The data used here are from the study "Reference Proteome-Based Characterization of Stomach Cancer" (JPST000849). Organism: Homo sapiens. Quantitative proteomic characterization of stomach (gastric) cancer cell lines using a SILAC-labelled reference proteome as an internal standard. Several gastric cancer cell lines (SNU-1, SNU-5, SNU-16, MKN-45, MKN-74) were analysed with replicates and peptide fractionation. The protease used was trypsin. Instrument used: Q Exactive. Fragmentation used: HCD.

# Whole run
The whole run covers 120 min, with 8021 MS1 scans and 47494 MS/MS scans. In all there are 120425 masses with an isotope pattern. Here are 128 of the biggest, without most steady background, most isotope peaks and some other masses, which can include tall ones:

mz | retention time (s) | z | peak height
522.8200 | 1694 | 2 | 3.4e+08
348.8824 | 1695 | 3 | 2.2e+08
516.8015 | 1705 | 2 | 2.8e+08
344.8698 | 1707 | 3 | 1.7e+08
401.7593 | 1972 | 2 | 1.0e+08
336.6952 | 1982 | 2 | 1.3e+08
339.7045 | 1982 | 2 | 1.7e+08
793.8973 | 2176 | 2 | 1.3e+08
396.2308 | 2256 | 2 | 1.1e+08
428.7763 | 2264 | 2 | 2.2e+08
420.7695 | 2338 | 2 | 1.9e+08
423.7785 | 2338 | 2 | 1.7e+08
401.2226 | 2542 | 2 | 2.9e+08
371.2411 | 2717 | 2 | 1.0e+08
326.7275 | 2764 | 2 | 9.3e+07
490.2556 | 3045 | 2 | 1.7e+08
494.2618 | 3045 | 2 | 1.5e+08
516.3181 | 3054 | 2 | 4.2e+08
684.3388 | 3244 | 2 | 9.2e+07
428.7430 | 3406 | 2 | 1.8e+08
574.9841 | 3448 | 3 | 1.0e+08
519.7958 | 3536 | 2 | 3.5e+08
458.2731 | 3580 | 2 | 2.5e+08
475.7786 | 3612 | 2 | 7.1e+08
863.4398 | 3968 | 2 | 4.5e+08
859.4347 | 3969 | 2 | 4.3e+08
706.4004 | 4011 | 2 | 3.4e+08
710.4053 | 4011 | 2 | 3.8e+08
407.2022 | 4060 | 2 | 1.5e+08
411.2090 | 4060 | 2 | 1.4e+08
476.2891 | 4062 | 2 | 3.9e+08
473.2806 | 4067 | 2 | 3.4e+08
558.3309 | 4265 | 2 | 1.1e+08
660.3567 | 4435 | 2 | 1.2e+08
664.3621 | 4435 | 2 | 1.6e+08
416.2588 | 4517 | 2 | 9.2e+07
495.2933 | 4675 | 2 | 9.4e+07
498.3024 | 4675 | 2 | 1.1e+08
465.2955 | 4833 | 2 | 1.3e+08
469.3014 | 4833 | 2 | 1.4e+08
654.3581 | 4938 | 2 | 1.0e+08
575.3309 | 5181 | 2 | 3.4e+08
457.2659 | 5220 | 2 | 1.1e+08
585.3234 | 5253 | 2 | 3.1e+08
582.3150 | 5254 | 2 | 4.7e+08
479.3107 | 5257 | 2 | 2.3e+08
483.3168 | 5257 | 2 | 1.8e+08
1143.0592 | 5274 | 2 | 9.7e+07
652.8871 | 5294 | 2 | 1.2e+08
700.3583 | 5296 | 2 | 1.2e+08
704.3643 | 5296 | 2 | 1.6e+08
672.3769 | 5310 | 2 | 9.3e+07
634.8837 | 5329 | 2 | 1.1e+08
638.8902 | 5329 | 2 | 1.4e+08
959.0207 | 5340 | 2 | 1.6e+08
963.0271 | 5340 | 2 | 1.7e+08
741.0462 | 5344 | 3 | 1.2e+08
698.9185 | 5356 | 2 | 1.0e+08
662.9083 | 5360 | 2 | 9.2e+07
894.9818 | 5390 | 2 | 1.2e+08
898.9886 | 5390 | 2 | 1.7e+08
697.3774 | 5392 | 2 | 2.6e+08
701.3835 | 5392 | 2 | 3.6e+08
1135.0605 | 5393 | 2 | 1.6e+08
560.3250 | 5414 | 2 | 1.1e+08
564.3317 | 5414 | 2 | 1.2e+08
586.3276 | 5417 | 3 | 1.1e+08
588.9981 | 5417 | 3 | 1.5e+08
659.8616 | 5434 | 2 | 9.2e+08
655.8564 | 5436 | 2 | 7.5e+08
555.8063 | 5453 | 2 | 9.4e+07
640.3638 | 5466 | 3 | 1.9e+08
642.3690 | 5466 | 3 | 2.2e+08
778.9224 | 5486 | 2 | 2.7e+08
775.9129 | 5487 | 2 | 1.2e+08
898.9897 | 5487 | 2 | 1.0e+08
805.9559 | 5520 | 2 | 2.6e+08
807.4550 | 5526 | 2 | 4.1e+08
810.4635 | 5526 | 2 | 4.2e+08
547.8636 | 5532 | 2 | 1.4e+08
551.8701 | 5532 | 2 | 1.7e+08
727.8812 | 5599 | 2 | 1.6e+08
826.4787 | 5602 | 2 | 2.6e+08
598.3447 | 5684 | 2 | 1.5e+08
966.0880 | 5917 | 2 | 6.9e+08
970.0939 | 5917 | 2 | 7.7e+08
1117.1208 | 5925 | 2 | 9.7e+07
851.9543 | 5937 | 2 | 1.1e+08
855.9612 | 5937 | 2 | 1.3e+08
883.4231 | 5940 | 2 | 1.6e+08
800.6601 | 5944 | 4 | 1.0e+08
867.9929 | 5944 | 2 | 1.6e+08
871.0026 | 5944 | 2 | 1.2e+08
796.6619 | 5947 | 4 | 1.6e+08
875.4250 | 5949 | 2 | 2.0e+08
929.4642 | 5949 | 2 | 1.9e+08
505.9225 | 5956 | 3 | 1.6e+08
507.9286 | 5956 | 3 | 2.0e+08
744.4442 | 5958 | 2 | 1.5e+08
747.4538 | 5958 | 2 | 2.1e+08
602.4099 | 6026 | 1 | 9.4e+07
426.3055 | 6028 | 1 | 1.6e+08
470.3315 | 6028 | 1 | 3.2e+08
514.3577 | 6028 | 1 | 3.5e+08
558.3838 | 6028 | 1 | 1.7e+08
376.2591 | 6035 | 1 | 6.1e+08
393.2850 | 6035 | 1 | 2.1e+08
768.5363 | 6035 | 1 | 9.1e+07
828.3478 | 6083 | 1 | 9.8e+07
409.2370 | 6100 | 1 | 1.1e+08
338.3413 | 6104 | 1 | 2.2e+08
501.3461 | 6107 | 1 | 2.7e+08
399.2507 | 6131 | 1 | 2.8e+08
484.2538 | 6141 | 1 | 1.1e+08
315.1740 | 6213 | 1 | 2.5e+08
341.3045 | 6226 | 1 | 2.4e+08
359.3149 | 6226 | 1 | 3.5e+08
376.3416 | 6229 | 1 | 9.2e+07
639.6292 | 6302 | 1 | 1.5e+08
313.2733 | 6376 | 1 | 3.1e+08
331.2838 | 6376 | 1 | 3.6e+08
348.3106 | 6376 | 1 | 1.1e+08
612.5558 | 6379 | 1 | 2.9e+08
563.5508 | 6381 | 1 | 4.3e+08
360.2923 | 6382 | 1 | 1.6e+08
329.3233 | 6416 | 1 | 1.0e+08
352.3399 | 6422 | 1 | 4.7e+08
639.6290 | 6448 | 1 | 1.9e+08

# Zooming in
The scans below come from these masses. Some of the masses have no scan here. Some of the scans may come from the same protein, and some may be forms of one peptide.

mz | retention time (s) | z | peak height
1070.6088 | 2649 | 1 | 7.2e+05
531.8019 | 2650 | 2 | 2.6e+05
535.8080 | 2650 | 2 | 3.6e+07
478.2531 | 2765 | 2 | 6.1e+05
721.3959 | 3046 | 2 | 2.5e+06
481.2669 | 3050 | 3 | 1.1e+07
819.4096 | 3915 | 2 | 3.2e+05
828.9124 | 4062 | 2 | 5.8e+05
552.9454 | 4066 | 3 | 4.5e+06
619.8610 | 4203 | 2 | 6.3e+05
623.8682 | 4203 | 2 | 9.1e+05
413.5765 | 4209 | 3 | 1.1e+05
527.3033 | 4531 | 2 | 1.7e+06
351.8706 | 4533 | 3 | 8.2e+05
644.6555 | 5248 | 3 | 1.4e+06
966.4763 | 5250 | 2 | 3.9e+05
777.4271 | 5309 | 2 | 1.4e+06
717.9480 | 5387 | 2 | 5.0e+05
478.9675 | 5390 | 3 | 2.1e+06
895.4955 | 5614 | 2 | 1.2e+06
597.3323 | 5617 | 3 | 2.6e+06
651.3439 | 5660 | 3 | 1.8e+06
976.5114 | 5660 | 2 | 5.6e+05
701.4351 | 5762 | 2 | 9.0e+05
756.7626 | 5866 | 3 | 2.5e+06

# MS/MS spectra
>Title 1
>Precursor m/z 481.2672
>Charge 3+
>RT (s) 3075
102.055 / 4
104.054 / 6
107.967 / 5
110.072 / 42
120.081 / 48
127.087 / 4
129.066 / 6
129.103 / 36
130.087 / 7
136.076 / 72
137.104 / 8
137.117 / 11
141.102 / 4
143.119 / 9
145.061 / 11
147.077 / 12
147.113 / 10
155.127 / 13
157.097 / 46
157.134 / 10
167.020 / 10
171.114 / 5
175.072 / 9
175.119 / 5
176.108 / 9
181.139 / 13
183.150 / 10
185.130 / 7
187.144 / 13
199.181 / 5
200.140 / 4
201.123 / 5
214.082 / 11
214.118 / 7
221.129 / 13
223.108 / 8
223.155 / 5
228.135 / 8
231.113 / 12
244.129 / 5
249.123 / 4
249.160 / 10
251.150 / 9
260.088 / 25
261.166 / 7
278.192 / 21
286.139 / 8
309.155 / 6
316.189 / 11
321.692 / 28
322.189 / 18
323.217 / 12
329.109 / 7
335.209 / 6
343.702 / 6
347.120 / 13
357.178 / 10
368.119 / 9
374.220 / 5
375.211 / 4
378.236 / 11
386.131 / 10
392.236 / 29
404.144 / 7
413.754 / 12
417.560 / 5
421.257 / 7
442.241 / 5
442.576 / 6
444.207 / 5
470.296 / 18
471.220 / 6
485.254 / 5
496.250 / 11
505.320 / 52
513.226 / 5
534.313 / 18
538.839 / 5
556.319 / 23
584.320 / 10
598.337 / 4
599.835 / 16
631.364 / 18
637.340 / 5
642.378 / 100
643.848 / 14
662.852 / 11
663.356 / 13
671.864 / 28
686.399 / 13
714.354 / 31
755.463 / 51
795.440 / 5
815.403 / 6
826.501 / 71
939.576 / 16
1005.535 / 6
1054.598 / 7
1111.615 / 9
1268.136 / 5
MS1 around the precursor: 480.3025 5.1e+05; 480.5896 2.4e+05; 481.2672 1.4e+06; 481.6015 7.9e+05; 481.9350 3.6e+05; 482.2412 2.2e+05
Suggested sequence: VGSSGDIALHINPR(+6.02)
Est. probability: 0.99
Alternative assignments: none close
Fragment assignments:
- 181.139: y1 +R(+6.02)
- 278.192: y2 +P
- 392.236: y3 +N
- 505.320: y4 +I
- 642.378: y5 +H
- 321.692: y5^2
- 755.463: y6 +L
- 378.236: y6^2
- 826.501: y7 +A
- 413.754: y7^2
- 470.296: y8^2 +I
- 556.319: y10^2 +GD
- 599.835: y11^2 +S
- 671.864: y13^2 +GS
- 157.097: b2 +VG
- 244.129: b3 +S
- 261.166: y2-NH3
- 375.211: y3-NH3
- 662.852: y13-H2O^2
- 663.356: y13-NH3^2
- 129.103: a2
- 145.061: int(GS)
- 147.077: int(SS-CO)
- 157.134: int(IA-CO)
- 175.072: int(SS)
- 185.130: int(IA)
- 200.140: int(IN-CO)
- 223.155: int(LH-CO)
- 228.135: int(IN)
- 251.150: int(LH)
- 260.088: int(SGD)
- 286.139: int(GDI)
- 322.189: int(ALH)
- 347.120: int(SSGD)
- 357.178: int(GDIA)
- 110.072: imm H

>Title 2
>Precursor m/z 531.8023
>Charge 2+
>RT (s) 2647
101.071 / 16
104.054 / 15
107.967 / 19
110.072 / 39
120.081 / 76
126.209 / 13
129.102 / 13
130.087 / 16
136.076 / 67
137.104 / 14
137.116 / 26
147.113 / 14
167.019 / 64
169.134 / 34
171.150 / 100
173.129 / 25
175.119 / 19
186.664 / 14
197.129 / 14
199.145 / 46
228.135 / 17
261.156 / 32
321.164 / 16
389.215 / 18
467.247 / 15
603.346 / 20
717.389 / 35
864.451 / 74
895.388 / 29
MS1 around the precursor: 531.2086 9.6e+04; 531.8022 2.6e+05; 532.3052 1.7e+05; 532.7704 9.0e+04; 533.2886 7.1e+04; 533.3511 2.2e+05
Suggested sequence: VVFNTLQGGK
Est. probability: 0.99
Alternative assignments: none close
Fragment assignments:
- 147.113: y1 +K
- 261.156: y3 +GG
- 389.215: y4 +Q
- 603.346: y6 +TL
- 717.389: y7 +N
- 864.451: y8 +F
- 199.145: b2 +VV
- 129.102: y1-H2O
- 130.087: y1-NH3
- 171.150: a2
- 101.071: imm Q
- 120.081: imm F

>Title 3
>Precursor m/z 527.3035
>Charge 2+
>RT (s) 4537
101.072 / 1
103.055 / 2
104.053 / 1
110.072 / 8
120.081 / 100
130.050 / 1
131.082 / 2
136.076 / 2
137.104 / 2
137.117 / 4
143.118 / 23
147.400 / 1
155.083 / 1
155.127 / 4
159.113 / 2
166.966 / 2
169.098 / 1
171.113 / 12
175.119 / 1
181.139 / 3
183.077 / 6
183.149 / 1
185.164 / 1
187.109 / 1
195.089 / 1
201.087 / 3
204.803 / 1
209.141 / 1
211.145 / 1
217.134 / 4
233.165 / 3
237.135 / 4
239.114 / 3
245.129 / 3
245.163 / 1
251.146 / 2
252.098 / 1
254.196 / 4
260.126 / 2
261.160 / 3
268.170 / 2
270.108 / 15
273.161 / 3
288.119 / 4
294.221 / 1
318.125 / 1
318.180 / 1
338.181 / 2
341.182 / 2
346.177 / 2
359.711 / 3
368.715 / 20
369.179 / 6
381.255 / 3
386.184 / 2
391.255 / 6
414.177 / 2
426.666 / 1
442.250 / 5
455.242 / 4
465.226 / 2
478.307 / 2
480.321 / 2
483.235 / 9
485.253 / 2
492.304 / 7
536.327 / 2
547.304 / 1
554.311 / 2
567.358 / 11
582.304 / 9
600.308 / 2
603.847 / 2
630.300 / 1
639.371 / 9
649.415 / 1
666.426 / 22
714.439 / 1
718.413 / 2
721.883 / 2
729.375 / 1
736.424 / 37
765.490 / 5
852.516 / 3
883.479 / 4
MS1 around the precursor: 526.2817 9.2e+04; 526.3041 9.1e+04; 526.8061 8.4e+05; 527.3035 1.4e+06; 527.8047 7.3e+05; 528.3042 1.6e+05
Suggested sequence: GLFPFTHVK(+8.01)
Est. probability: 0.99
Alternative assignments: none close
Fragment assignments:
- 155.127: y1 +K(+8.01)
- 254.196: y2 +V
- 391.255: y3 +H
- 492.304: y4 +T
- 639.371: y5 +F
- 736.424: y6 +P
- 368.715: y6^2
- 442.250: y7^2 +F
- 171.113: b2 +GL
- 318.180: b3 +F
- 137.117: y1-H2O
- 718.413: y6-H2O
- 359.711: y6-H2O^2
- 143.118: a2
- 209.141: int(HV-CO)
- 217.134: int(FP-CO)
- 233.165: int(LF-CO)
- 237.135: int(HV)
- 239.114: int(TH)
- 245.129: int(FP)
- 261.160: int(LF)
- 338.181: int(THV)
- 346.177: int(PFT)
- 386.184: int(FTH)
- 483.235: int(PFTH)
- 485.253: int(FTHV)
- 582.304: int(PFTHV)
- 110.072: imm H
- 120.081: imm F

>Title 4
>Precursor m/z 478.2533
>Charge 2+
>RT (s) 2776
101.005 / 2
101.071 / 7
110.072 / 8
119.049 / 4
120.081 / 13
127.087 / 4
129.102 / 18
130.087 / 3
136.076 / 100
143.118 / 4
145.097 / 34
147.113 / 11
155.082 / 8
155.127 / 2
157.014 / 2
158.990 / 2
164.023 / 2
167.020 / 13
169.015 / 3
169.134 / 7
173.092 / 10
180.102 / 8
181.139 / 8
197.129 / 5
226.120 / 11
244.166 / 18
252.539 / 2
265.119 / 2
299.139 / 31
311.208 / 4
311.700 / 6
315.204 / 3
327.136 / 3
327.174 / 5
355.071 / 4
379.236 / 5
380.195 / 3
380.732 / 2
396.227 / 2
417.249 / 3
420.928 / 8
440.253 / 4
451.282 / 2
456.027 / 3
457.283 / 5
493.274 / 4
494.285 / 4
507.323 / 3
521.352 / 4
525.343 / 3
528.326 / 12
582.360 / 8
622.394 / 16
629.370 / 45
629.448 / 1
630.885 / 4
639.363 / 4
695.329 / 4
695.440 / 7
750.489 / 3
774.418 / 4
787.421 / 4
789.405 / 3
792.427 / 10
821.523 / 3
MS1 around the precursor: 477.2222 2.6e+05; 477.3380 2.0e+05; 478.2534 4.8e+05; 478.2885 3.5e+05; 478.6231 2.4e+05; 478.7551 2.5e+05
Suggested sequence: YYTALYR(+6.02)
Est. probability: 0.99
Alternative assignments: none close
Fragment assignments:
- 181.139: y1 +R(+6.02)
- 457.283: y3 +LY
- 528.326: y4 +A
- 629.370: y5 +T
- 792.427: y6 +Y
- 327.136: b2 +YY
- 327.174: y2-NH3
- 440.253: y3-NH3
- 774.418: y6-H2O
- 299.139: a2
- 145.097: int(TA-CO)
- 155.082: int(TA-H2O)
- 173.092: int(TA)
- 265.119: int(YT)
- 136.076: imm Y

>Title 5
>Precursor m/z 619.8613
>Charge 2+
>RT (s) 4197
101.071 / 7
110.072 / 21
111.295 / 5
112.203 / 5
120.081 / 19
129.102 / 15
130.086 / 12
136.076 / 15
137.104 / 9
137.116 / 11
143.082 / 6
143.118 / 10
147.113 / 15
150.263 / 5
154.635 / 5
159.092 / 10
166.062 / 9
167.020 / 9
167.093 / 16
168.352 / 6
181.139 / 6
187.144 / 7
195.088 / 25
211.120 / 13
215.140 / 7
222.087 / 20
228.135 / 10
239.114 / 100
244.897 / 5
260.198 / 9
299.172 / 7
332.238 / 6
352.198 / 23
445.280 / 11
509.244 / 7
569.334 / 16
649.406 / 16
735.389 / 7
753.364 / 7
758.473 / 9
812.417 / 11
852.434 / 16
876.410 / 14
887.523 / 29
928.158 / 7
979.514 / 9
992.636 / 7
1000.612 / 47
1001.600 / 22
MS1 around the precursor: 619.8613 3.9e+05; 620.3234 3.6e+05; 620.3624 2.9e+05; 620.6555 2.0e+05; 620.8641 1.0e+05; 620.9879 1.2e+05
Suggested sequence: THIETVINALK
Est. probability: 0.99
Alternative assignments: none close
Fragment assignments:
- 147.113: y1 +K
- 260.198: y2 +L
- 445.280: y4 +NA
- 758.473: y7 +TVI
- 887.523: y8 +E
- 1000.612: y9 +I
- 569.334: y10^2 +H
- 239.114: b2 +TH
- 352.198: b3 +I
- 979.514: b9
- 129.102: y1-H2O
- 130.086: y1-NH3
- 211.120: a2
- 228.135: int(IN)
- 299.172: int(INA)
- 110.072: imm H

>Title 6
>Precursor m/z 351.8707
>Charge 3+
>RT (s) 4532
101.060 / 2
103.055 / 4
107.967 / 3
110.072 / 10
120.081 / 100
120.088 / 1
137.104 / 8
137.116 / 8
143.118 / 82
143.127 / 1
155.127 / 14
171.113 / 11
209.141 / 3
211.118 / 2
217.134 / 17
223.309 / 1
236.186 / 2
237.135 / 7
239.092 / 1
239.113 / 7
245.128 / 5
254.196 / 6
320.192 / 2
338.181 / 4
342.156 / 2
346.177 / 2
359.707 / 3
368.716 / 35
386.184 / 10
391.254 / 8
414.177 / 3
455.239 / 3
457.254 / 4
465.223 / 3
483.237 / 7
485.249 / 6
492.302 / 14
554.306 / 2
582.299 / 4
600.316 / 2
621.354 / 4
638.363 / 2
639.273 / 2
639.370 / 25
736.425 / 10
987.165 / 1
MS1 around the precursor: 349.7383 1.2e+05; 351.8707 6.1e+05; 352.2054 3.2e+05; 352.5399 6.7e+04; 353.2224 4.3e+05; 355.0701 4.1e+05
Same neutral mass as scan 3, in a different charge state and at about the same time. Shared peaks include scan 3's b2, y1, y2, y3, y4, y5, y6 and y6^2.
Suggested sequence: GLFPFTHVK(+8.01)
Est. probability: 0.99
Alternative assignments: none close
Fragment assignments:
- 155.127: y1 +K(+8.01)
- 254.196: y2 +V
- 391.254: y3 +H
- 492.302: y4 +T
- 639.370: y5 +F
- 320.192: y5^2
- 736.425: y6 +P
- 368.716: y6^2
- 171.113: b2 +GL
- 137.116: y1-H2O
- 236.186: y2-H2O
- 359.707: y6-H2O^2
- 143.118: a2
- 209.141: int(HV-CO)
- 211.118: int(TH-CO)
- 217.134: int(FP-CO)
- 237.135: int(HV)
- 239.113: int(TH)
- 245.128: int(FP)
- 338.181: int(THV)
- 346.177: int(PFT)
- 386.184: int(FTH)
- 483.237: int(PFTH)
- 485.249: int(FTHV)
- 110.072: imm H
- 120.081: imm F

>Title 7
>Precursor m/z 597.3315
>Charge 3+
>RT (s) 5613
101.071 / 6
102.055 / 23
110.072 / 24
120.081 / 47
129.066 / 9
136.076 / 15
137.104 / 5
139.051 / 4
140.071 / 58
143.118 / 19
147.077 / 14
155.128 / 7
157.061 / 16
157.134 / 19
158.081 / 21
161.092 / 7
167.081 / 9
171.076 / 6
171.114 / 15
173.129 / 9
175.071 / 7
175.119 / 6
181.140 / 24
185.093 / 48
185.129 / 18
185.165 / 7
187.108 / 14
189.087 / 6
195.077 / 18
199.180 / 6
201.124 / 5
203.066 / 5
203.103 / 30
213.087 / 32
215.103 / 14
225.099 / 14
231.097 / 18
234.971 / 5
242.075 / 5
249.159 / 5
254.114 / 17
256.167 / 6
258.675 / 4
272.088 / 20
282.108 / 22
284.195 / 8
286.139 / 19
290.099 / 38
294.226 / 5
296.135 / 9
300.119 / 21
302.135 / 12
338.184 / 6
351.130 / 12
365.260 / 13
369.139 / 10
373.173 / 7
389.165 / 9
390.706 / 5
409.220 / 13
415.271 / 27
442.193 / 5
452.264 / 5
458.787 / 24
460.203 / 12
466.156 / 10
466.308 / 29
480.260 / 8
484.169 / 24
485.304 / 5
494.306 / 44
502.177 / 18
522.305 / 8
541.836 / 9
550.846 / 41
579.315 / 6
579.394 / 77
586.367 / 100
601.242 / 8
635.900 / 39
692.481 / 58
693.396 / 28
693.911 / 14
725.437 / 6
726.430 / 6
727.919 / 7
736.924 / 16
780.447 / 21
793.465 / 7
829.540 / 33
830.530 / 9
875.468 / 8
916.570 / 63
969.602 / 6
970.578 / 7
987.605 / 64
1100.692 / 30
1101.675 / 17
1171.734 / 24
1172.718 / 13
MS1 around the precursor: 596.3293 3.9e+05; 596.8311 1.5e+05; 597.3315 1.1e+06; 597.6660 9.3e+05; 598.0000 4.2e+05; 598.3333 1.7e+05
Suggested sequence: ETSSDVALASHILTALR(+6.02)
Est. probability: 0.99
Alternative assignments: none close
Fragment assignments:
- 181.140: y1 +R(+6.02)
- 294.226: y2 +L
- 365.260: y3 +A
- 466.308: y4 +T
- 579.394: y5 +L
- 692.481: y6 +I
- 829.540: y7 +H
- 415.271: y7^2
- 916.570: y8 +S
- 458.787: y8^2
- 987.605: y9 +A
- 494.306: y9^2
- 1100.692: y10 +L
- 550.846: y10^2
- 1171.734: y11 +A
- 586.367: y11^2
- 635.900: y12^2 +V
- 736.924: y14^2 +SD
- 780.447: y15^2 +S
- 231.097: b2 +ET
- 969.602: y9-H2O
- 970.578: y9-NH3
- 485.304: y9-H2O^2
- 727.919: y14-H2O^2
- 213.087: b2-H2O
- 300.119: b3-H2O
- 502.177: b5-H2O
- 601.242: b6-H2O
- 102.055: a1
- 203.103: a2
- 143.118: int(VA-CO)
- 147.077: int(SS-CO)
- 157.061: int(SS-H2O)
- 157.134: int(AL-CO)
- 161.092: int(TS-CO)
- 171.076: int(TS-H2O)
- 171.114: int(VA)
- 175.071: int(SS)
- 185.129: int(AL)
- 187.108: int(DV-CO)
- 189.087: int(TS)
- 203.066: int(SD)
- 215.103: int(DV)
- 225.099: int(SH)
- 256.167: int(ALA)
- 272.088: int(SSD-H2O)
- 284.195: int(VAL)
- 286.139: int(DVA)
- 290.099: int(SSD)
- 296.135: int(ASH)
- 302.135: int(SDV)
- 338.184: int(SHI)
- 373.173: int(SDVA)
- 389.165: int(SSDV)
- 409.220: int(LASH)
- 110.072: imm H

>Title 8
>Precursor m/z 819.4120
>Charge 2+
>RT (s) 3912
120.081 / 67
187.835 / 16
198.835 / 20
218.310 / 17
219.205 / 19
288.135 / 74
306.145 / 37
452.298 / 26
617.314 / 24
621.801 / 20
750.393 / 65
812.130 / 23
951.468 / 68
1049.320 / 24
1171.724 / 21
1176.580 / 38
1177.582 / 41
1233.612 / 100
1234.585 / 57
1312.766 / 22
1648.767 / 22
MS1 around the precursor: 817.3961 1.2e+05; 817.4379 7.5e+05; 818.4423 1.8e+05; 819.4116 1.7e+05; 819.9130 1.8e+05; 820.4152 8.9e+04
Suggested sequence: GTFVGPQGGSPWAQSR(+6.02)
Est. probability: 0.90
Alternative assignments: none close
Fragment assignments:
- 750.393: y6
- 951.468: y9 +GGS
- 1176.580: y11 +PQ
- 1233.612: y12 +G
- 617.314: y12^2
- 306.145: b3 +GTF
- 288.135: b3-H2O
- 120.081: imm F
- 1177.582: y11+i

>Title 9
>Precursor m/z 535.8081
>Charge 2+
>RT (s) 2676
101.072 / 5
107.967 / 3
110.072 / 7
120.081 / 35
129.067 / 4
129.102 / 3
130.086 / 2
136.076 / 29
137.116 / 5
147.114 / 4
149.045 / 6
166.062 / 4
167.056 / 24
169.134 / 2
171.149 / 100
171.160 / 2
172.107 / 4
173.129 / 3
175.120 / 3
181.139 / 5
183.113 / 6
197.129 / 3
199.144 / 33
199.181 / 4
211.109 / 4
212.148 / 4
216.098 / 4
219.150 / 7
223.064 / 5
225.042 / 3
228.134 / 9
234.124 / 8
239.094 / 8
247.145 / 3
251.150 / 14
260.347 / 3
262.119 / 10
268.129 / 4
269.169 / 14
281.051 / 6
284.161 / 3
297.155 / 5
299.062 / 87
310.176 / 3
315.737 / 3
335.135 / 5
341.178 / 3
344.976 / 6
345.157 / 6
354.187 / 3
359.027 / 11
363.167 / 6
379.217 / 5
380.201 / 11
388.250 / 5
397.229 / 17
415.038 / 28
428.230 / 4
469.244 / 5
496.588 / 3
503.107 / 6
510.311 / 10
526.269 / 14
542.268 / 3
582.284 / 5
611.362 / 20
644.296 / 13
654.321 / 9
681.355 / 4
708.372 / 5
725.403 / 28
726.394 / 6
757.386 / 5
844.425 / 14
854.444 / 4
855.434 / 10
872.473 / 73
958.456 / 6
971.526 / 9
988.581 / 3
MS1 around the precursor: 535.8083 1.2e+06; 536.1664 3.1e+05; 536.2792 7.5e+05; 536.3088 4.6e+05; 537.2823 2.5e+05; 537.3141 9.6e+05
Compared with scan 2, the neutral mass is about 8.01 Da heavier. Recurring here: scan 2's b2. Moved by the same mass: that scan's y3 to 269.169, y4 to 397.229, y6 to 611.362, y7 to 725.403, y8 to 872.473.
Suggested sequence: VVFNTLQGGK(+8.01)
Est. probability: 0.99
Alternative assignments: none close
Fragment assignments:
- 212.148: y2 +GK(+8.01)
- 269.169: y3 +G
- 397.229: y4 +Q
- 510.311: y5 +L
- 611.362: y6 +T
- 725.403: y7 +N
- 872.473: y8 +F
- 199.144: b2 +VV
- 137.116: y1-H2O
- 379.217: y4-H2O
- 380.201: y4-NH3
- 247.145: y5-NH3^2
- 708.372: y7-NH3
- 855.434: y8-NH3
- 428.230: y8-NH3^2
- 171.149: a2
- 216.098: int(NT)
- 234.124: int(FN-CO)
- 262.119: int(FN)
- 345.157: int(FNT-H2O)
- 363.167: int(FNT)
- 101.072: imm Q
- 120.081: imm F

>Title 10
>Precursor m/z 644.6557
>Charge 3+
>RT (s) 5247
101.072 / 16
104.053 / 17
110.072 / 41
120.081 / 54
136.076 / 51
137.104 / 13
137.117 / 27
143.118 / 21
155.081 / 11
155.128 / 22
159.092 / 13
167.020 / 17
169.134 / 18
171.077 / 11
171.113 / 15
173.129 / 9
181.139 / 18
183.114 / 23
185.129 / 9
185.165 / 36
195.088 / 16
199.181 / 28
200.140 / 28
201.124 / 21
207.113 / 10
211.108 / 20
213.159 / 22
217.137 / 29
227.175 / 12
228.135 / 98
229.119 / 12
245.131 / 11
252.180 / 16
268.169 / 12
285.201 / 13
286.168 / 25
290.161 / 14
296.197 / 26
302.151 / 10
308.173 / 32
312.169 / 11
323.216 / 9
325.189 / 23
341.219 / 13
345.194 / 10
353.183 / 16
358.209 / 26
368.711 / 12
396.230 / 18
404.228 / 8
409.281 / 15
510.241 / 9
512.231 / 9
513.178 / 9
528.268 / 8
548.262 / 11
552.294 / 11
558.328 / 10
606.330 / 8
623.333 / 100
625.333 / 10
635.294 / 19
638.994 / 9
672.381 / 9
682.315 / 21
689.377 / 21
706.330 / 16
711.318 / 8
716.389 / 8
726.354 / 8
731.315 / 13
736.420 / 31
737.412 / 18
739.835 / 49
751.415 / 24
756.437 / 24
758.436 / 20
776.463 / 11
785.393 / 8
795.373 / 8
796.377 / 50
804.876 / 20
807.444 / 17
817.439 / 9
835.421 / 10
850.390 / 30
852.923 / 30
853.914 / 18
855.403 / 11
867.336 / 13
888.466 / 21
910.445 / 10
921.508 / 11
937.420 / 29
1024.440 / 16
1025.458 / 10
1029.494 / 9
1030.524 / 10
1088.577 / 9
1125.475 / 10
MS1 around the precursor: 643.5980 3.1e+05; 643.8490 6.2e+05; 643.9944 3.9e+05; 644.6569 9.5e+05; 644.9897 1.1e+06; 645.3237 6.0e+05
Suggested sequence: HGIPFALATSSGSASFDMK(+8.01)
Est. probability: 0.99
Alternative assignments: none close
Fragment assignments:
- 155.128: y1 +K(+8.01)
- 286.168: y2 +M
- 548.262: y4 +FD
- 635.294: y5 +S
- 706.330: y6 +A
- 850.390: y8 +GS
- 937.420: y9 +S
- 1024.440: y10 +S
- 195.088: b2 +HG
- 308.173: b3 +I
- 552.294: b5 +PF
- 623.333: b6 +A
- 312.169: b6^2
- 736.420: b7 +L
- 368.711: b7^2
- 807.444: b8 +A
- 404.228: b8^2
- 137.117: y1-H2O
- 682.315: y14-NH3^2
- 290.161: b3-H2O
- 104.053: imm M
- 110.072: imm H
- 120.081: imm F

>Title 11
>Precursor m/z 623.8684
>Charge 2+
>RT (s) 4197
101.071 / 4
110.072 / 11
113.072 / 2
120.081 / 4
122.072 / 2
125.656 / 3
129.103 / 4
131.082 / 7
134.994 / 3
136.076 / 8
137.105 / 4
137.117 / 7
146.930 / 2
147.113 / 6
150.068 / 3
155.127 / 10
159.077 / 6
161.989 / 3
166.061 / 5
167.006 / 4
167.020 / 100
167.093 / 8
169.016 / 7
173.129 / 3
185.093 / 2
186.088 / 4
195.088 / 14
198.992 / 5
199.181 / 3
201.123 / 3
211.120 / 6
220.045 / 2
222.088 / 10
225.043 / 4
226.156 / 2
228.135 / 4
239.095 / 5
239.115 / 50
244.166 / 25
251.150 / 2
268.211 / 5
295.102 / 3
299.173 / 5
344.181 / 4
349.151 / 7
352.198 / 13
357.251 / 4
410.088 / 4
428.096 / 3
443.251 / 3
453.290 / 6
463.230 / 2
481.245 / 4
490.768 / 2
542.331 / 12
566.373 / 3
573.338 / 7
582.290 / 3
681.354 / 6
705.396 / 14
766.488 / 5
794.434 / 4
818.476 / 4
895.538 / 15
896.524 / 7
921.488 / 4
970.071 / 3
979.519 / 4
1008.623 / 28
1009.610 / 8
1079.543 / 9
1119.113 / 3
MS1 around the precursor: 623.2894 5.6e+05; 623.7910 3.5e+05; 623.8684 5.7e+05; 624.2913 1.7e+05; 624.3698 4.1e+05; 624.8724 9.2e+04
Against scan 5, the neutral mass is about 8.01 Da heavier. Recurring here: scan 5's b2, b3 and b9. Shifted by that mass: that scan's y1 to 155.127, y2 to 268.211, y4 to 453.290, y7 to 766.488, y8 to 895.538.
Suggested sequence: THIETVINALK(+8.01)
Est. probability: 0.99
Alternative assignments: none close
Fragment assignments:
- 155.127: y1 +K(+8.01)
- 268.211: y2 +L
- 453.290: y4 +NA
- 566.373: y5 +I
- 766.488: y7 +TV
- 895.538: y8 +E
- 1008.623: y9 +I
- 573.338: y10^2 +H
- 239.115: b2 +TH
- 352.198: b3 +I
- 481.245: b4 +E
- 582.290: b5 +T
- 681.354: b6 +V
- 794.434: b7 +I
- 979.519: b9 +NA
- 137.117: y1-H2O
- 463.230: b4-H2O
- 211.120: a2
- 299.173: int(INA)
- 344.181: int(IET)
- 443.251: int(IETV)
- 110.072: imm H

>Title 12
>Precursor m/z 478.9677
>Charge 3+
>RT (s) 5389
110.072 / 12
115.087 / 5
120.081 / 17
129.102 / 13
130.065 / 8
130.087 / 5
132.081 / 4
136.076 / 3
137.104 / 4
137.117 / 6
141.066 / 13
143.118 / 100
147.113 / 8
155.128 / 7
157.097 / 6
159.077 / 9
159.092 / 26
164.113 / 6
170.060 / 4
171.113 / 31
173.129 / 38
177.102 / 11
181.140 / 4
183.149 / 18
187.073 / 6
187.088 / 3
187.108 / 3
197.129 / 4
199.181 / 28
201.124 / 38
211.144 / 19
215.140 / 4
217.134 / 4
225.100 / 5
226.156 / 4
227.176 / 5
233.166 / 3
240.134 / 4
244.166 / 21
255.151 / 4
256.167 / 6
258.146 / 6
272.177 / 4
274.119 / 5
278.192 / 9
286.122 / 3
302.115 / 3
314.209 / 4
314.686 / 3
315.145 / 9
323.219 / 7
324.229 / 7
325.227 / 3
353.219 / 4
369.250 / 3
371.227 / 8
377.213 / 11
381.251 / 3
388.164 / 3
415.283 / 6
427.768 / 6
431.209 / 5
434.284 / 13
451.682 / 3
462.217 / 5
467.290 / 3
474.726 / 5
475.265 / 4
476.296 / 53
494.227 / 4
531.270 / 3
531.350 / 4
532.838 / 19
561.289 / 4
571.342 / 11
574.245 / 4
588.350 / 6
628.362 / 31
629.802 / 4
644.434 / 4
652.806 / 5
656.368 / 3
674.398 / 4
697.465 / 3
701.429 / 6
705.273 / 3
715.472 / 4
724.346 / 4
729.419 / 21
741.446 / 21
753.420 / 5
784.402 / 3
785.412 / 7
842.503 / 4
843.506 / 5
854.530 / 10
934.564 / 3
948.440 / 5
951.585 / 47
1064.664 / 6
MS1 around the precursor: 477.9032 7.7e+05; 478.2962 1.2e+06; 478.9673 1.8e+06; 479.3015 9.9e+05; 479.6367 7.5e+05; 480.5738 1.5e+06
Suggested sequence: AVSILPLLGHGVPR(+6.02)
Est. probability: 0.99
Alternative assignments: none close
Fragment assignments:
- 181.140: y1 +R(+6.02)
- 278.192: y2 +P
- 434.284: y4 +GV
- 571.342: y5 +H
- 628.362: y6 +G
- 314.686: y6^2
- 741.446: y7 +L
- 854.530: y8 +L
- 427.768: y8^2
- 951.585: y9 +P
- 476.296: y9^2
- 1064.664: y10 +L
- 532.838: y10^2
- 171.113: b2 +AV
- 258.146: b3 +S
- 371.227: b4 +I
- 164.113: y1-NH3
- 934.564: y9-NH3
- 240.134: b3-H2O
- 353.219: b4-H2O
- 143.118: a2
- 129.102: int(GV-CO)
- 157.097: int(GV)
- 173.129: int(SI-CO)
- 183.149: int(LP-CO)
- 187.108: int(VS)
- 197.129: int(VP)
- 199.181: int(IL-CO)
- 201.124: int(SI)
- 211.144: int(LP)
- 227.176: int(IL)
- 314.209: int(SIL)
- 324.229: int(ILP)
- 381.251: int(PLLG)
- 110.072: imm H

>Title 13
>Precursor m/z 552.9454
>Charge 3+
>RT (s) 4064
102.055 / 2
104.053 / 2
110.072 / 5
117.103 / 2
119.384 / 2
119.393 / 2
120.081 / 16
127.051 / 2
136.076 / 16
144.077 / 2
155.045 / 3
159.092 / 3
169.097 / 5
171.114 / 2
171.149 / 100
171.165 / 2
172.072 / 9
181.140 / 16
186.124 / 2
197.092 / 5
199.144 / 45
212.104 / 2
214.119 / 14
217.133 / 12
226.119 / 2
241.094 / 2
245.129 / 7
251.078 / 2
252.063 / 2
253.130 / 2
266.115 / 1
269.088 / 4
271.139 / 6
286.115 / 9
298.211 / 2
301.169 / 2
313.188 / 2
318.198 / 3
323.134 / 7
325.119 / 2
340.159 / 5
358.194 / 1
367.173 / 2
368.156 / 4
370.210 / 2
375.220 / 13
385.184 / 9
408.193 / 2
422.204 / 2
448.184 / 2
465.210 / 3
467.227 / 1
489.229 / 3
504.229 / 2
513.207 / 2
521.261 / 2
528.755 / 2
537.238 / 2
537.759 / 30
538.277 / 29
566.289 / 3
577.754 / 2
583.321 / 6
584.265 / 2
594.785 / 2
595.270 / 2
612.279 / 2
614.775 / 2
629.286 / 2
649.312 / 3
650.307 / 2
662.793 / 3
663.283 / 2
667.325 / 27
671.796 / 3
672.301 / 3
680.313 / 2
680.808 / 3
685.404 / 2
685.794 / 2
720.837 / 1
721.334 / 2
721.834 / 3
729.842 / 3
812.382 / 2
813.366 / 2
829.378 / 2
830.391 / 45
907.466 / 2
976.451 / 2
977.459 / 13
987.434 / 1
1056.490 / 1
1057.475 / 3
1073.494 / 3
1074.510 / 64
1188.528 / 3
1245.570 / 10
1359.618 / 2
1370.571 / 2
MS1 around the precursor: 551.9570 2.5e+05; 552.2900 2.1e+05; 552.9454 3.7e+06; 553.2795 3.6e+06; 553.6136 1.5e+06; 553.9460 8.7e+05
Suggested sequence: VVVNGNPFYEYGHR(+6.02)
Est. probability: 0.99
Alternative assignments: none close
Fragment assignments:
- 181.140: y1 +R(+6.02)
- 318.198: y2 +H
- 375.220: y3 +G
- 538.277: y4 +Y
- 667.325: y5 +E
- 830.391: y6 +Y
- 977.459: y7 +F
- 489.229: y7^2
- 1074.510: y8 +P
- 537.759: y8^2
- 594.785: y9^2 +N
- 1245.570: y10 +G
- 1359.618: y11 +N
- 680.313: y11^2
- 729.842: y12^2 +V
- 199.144: b2 +VV
- 298.211: b3 +V
- 583.321: b6 +NGN
- 301.169: y2-NH3
- 358.194: y3-NH3
- 521.261: y4-NH3
- 649.312: y5-H2O
- 812.382: y6-H2O
- 813.366: y6-NH3
- 1056.490: y8-H2O
- 1057.475: y8-NH3
- 528.755: y8-H2O^2
- 614.775: y10-NH3^2
- 671.796: y11-NH3^2
- 720.837: y12-H2O^2
- 721.334: y12-NH3^2
- 566.289: b6-NH3
- 171.149: a2
- 144.077: int(NG-CO)
- 172.072: int(NG)
- 186.124: int(VN-CO)
- 212.104: int(NP)
- 214.119: int(VN)
- 217.133: int(PF-CO)
- 245.129: int(PF)
- 271.139: int(VNG)
- 286.115: int(NGN)
- 313.188: int(VVN)
- 370.210: int(VVNG)
- 385.184: int(VNGN)
- 408.193: int(PFY)
- 537.238: int(PFYE)
- 102.055: imm E
- 110.072: imm H
- 120.081: imm F
- 136.076: imm Y
- 672.301: y11-NH3^2+i
- 721.834: y12-NH3^2+i

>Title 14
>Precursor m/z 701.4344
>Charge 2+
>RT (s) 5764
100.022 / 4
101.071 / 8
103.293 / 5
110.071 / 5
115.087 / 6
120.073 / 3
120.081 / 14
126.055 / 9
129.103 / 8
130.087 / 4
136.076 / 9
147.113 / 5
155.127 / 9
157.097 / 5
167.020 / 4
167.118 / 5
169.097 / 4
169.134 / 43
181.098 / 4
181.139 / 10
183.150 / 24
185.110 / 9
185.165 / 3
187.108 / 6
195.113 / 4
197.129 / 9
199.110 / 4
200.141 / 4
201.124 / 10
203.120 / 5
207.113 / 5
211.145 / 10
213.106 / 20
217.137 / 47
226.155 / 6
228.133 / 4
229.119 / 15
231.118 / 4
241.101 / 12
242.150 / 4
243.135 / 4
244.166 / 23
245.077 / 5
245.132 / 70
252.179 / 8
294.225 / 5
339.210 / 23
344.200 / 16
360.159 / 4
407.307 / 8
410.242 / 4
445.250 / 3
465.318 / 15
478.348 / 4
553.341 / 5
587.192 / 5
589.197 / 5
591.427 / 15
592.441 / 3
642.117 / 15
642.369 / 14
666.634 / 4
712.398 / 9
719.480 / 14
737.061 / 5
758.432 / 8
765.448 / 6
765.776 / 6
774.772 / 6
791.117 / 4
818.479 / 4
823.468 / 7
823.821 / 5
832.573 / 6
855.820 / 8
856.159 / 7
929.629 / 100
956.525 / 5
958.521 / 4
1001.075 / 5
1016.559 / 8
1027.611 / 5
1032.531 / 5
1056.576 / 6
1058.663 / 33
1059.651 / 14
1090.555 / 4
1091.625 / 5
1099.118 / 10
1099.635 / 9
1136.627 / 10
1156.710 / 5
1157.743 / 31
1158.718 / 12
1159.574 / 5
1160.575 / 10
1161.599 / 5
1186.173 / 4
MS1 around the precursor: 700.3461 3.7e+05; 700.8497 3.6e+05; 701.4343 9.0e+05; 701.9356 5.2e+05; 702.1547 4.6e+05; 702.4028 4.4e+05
Suggested sequence: LMVEPLQAILIR(+6.02)
Est. probability: 0.99
Alternative assignments: none close
Fragment assignments:
- 181.139: y1 +R(+6.02)
- 294.225: y2 +I
- 407.307: y3 +L
- 591.427: y5 +AI
- 719.480: y6 +Q
- 832.573: y7 +L
- 929.629: y8 +P
- 465.318: y8^2
- 1058.663: y9 +E
- 1157.743: y10 +V
- 245.132: b2 +LM
- 344.200: b3 +V
- 1091.625: b10-NH3
- 217.137: a2
- 360.159: int(MVE)
- 410.242: int(PLQA)
- 101.071: imm Q

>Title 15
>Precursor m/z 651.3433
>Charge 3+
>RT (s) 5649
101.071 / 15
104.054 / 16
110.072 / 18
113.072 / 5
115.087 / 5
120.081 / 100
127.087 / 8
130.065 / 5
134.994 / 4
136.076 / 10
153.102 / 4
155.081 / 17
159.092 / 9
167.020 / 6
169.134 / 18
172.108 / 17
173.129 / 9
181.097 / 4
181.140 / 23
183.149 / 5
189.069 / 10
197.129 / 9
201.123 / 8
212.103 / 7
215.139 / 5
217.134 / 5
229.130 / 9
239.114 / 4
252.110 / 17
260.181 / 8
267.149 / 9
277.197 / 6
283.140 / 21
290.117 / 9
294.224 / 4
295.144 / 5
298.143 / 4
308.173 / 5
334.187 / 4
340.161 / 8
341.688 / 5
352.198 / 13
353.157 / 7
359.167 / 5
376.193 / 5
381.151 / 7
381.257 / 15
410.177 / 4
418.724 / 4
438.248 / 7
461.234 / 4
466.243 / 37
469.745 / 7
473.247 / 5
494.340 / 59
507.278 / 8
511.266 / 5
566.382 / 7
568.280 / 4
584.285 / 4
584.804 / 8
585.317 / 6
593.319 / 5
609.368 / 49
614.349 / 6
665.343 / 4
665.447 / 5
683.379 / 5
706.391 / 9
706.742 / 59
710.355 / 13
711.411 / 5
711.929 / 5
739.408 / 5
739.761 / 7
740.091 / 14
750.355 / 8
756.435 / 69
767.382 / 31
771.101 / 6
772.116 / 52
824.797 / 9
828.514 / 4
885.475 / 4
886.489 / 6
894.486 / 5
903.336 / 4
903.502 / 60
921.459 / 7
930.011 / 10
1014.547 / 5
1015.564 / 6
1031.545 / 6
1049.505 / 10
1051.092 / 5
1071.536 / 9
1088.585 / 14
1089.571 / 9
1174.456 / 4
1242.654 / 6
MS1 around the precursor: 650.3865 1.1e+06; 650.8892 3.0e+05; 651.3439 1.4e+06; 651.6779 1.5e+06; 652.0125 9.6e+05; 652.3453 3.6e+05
Suggested sequence: ITHNPFGPGQFFDLSIR(+6.02)
Est. probability: 0.99
Alternative assignments: none close
Fragment assignments:
- 181.140: y1 +R(+6.02)
- 294.224: y2 +I
- 381.257: y3 +S
- 494.340: y4 +L
- 609.368: y5 +D
- 756.435: y6 +F
- 903.502: y7 +F
- 1088.585: y9 +GQ
- 593.319: y10^2 +P
- 1242.654: y11 +G
- 215.139: b2 +IT
- 352.198: b3 +H
- 466.243: b4 +N
- 710.355: b6 +PF
- 767.382: b7 +G
- 921.459: b9 +PG
- 461.234: b9^2
- 1049.505: b10 +Q
- 277.197: y2-NH3
- 739.408: y6-NH3
- 886.489: y7-NH3
- 1014.547: y8-NH3
- 507.278: y8-H2O^2
- 584.804: y10-NH3^2
- 197.129: b2-H2O
- 334.187: b3-H2O
- 750.355: b7-NH3
- 438.248: a4
- 127.087: int(GP-CO)
- 155.081: int(GP)
- 173.129: int(LS-CO)
- 201.123: int(LS)
- 212.103: int(NP)
- 239.114: int(TH)
- 252.110: int(HN)
- 267.149: int(FF-CO)
- 283.140: int(PGQ)
- 295.144: int(FF)
- 340.161: int(GPGQ)
- 353.157: int(THN)
- 584.285: int(PFGPGQ)
- 101.071: imm Q
- 110.072: imm H
- 120.081: imm F

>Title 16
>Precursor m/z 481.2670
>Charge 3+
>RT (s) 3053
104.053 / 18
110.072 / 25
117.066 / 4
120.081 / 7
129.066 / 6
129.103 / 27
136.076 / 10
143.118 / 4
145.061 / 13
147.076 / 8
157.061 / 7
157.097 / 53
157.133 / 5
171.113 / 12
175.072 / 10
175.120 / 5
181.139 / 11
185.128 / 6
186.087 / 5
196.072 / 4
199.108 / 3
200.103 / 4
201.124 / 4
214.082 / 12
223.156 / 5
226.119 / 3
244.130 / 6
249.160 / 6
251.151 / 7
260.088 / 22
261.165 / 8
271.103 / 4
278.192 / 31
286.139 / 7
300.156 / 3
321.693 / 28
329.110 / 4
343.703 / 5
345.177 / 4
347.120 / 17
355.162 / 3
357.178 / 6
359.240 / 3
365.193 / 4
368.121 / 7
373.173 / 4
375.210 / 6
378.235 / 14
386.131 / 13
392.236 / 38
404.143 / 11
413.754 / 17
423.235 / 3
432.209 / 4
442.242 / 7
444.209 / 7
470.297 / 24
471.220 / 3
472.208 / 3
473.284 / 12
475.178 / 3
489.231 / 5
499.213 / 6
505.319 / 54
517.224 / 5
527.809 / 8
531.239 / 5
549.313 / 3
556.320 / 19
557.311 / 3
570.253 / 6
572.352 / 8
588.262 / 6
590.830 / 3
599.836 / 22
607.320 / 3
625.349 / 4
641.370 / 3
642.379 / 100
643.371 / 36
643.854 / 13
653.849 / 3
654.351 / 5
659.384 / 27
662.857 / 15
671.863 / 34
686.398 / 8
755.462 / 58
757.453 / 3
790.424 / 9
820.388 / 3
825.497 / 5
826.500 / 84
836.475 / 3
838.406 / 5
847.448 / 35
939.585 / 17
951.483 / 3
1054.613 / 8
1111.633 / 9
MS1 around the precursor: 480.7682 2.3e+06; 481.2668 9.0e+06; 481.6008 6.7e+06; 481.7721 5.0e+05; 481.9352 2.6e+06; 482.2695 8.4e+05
The same precursor as scan 1 and at about the same time. Recurring here: scan 1's y6, y6^2, y7, y7^2, y8^2, y10^2, y11^2 and y13^2.
Suggested sequence: VGSSGDIALHINPR(+6.02)
Est. probability: 0.99
Alternative assignments: none close
Fragment assignments:
- 181.139: y1 +R(+6.02)
- 278.192: y2 +P
- 392.236: y3 +N
- 505.319: y4 +I
- 642.379: y5 +H
- 321.693: y5^2
- 755.462: y6 +L
- 378.235: y6^2
- 826.500: y7 +A
- 413.754: y7^2
- 939.585: y8 +I
- 470.297: y8^2
- 1054.613: y9 +D
- 527.809: y9^2
- 1111.633: y10 +G
- 556.320: y10^2
- 599.836: y11^2 +S
- 671.863: y13^2 +GS
- 157.097: b2 +VG
- 244.130: b3 +S
- 261.165: y2-NH3
- 375.210: y3-NH3
- 625.349: y5-NH3
- 590.830: y11-H2O^2
- 662.857: y13-H2O^2
- 226.119: b3-H2O
- 129.103: a2
- 117.066: int(GS-CO)
- 145.061: int(GS)
- 147.076: int(SS-CO)
- 157.061: int(SS-H2O)
- 157.133: int(IA-CO)
- 175.072: int(SS)
- 185.128: int(IA)
- 223.156: int(LH-CO)
- 251.151: int(LH)
- 260.088: int(SGD)
- 286.139: int(GDI)
- 300.156: int(DIA)
- 347.120: int(SSGD)
- 357.178: int(GDIA)
- 365.193: int(HIN)
- 373.173: int(SGDI)
- 110.072: imm H

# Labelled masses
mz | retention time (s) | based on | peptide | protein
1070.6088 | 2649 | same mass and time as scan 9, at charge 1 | VVFNTLQGGK(+8.01) | LGALS4
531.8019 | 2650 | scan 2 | VVFNTLQGGK | LGALS4
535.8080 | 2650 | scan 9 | VVFNTLQGGK(+8.01) | LGALS4
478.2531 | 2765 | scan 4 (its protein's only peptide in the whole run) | YYTALYR(+6.02) | CEBPZ (rests on one peptide)
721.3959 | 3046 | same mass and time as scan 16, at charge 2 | VGSSGDIALHINPR(+6.02) | LGALS4
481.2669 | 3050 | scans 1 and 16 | VGSSGDIALHINPR(+6.02) | LGALS4
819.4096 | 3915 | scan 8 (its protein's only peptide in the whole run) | GTFVGPQGGSPWAQSR(+6.02) | FAM83G (rests on one peptide)
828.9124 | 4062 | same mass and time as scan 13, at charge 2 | VVVNGNPFYEYGHR(+6.02) | LGALS4
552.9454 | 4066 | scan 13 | VVVNGNPFYEYGHR(+6.02) | LGALS4
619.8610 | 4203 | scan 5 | THIETVINALK | AP2A2
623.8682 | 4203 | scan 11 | THIETVINALK(+8.01) | AP2A2
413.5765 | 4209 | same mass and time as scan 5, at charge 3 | THIETVINALK | AP2A2
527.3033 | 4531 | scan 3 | GLFPFTHVK(+8.01) | CRKL
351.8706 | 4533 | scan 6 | GLFPFTHVK(+8.01) | CRKL
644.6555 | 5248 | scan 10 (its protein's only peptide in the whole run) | HGIPFALATSSGSASFDMK(+8.01) | PUDP (rests on one peptide)
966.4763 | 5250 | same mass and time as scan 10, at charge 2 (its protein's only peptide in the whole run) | HGIPFALATSSGSASFDMK(+8.01) | PUDP (rests on one peptide)
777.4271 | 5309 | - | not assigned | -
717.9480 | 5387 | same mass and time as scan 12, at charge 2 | AVSILPLLGHGVPR(+6.02) | WBP11
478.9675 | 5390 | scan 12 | AVSILPLLGHGVPR(+6.02) | WBP11
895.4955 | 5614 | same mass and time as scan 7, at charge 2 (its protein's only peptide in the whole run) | ETSSDVALASHILTALR(+6.02) | DFFA (rests on one peptide)
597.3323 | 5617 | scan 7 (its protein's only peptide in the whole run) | ETSSDVALASHILTALR(+6.02) | DFFA (rests on one peptide)
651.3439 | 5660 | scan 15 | ITHNPFGPGQFFDLSIR(+6.02) | LGALS4
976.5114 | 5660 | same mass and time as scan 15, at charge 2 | ITHNPFGPGQFFDLSIR(+6.02) | LGALS4
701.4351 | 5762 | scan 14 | LMVEPLQAILIR(+6.02) | CUL2
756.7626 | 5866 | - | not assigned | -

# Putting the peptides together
- Scans 1, 2, 9, 13, 15 and 16: 4 peptides of Galectin-4 (LGALS4, P56470). These scans cover residues 74-83, 114-127, 227-240 and 263-279 of its 323 residues.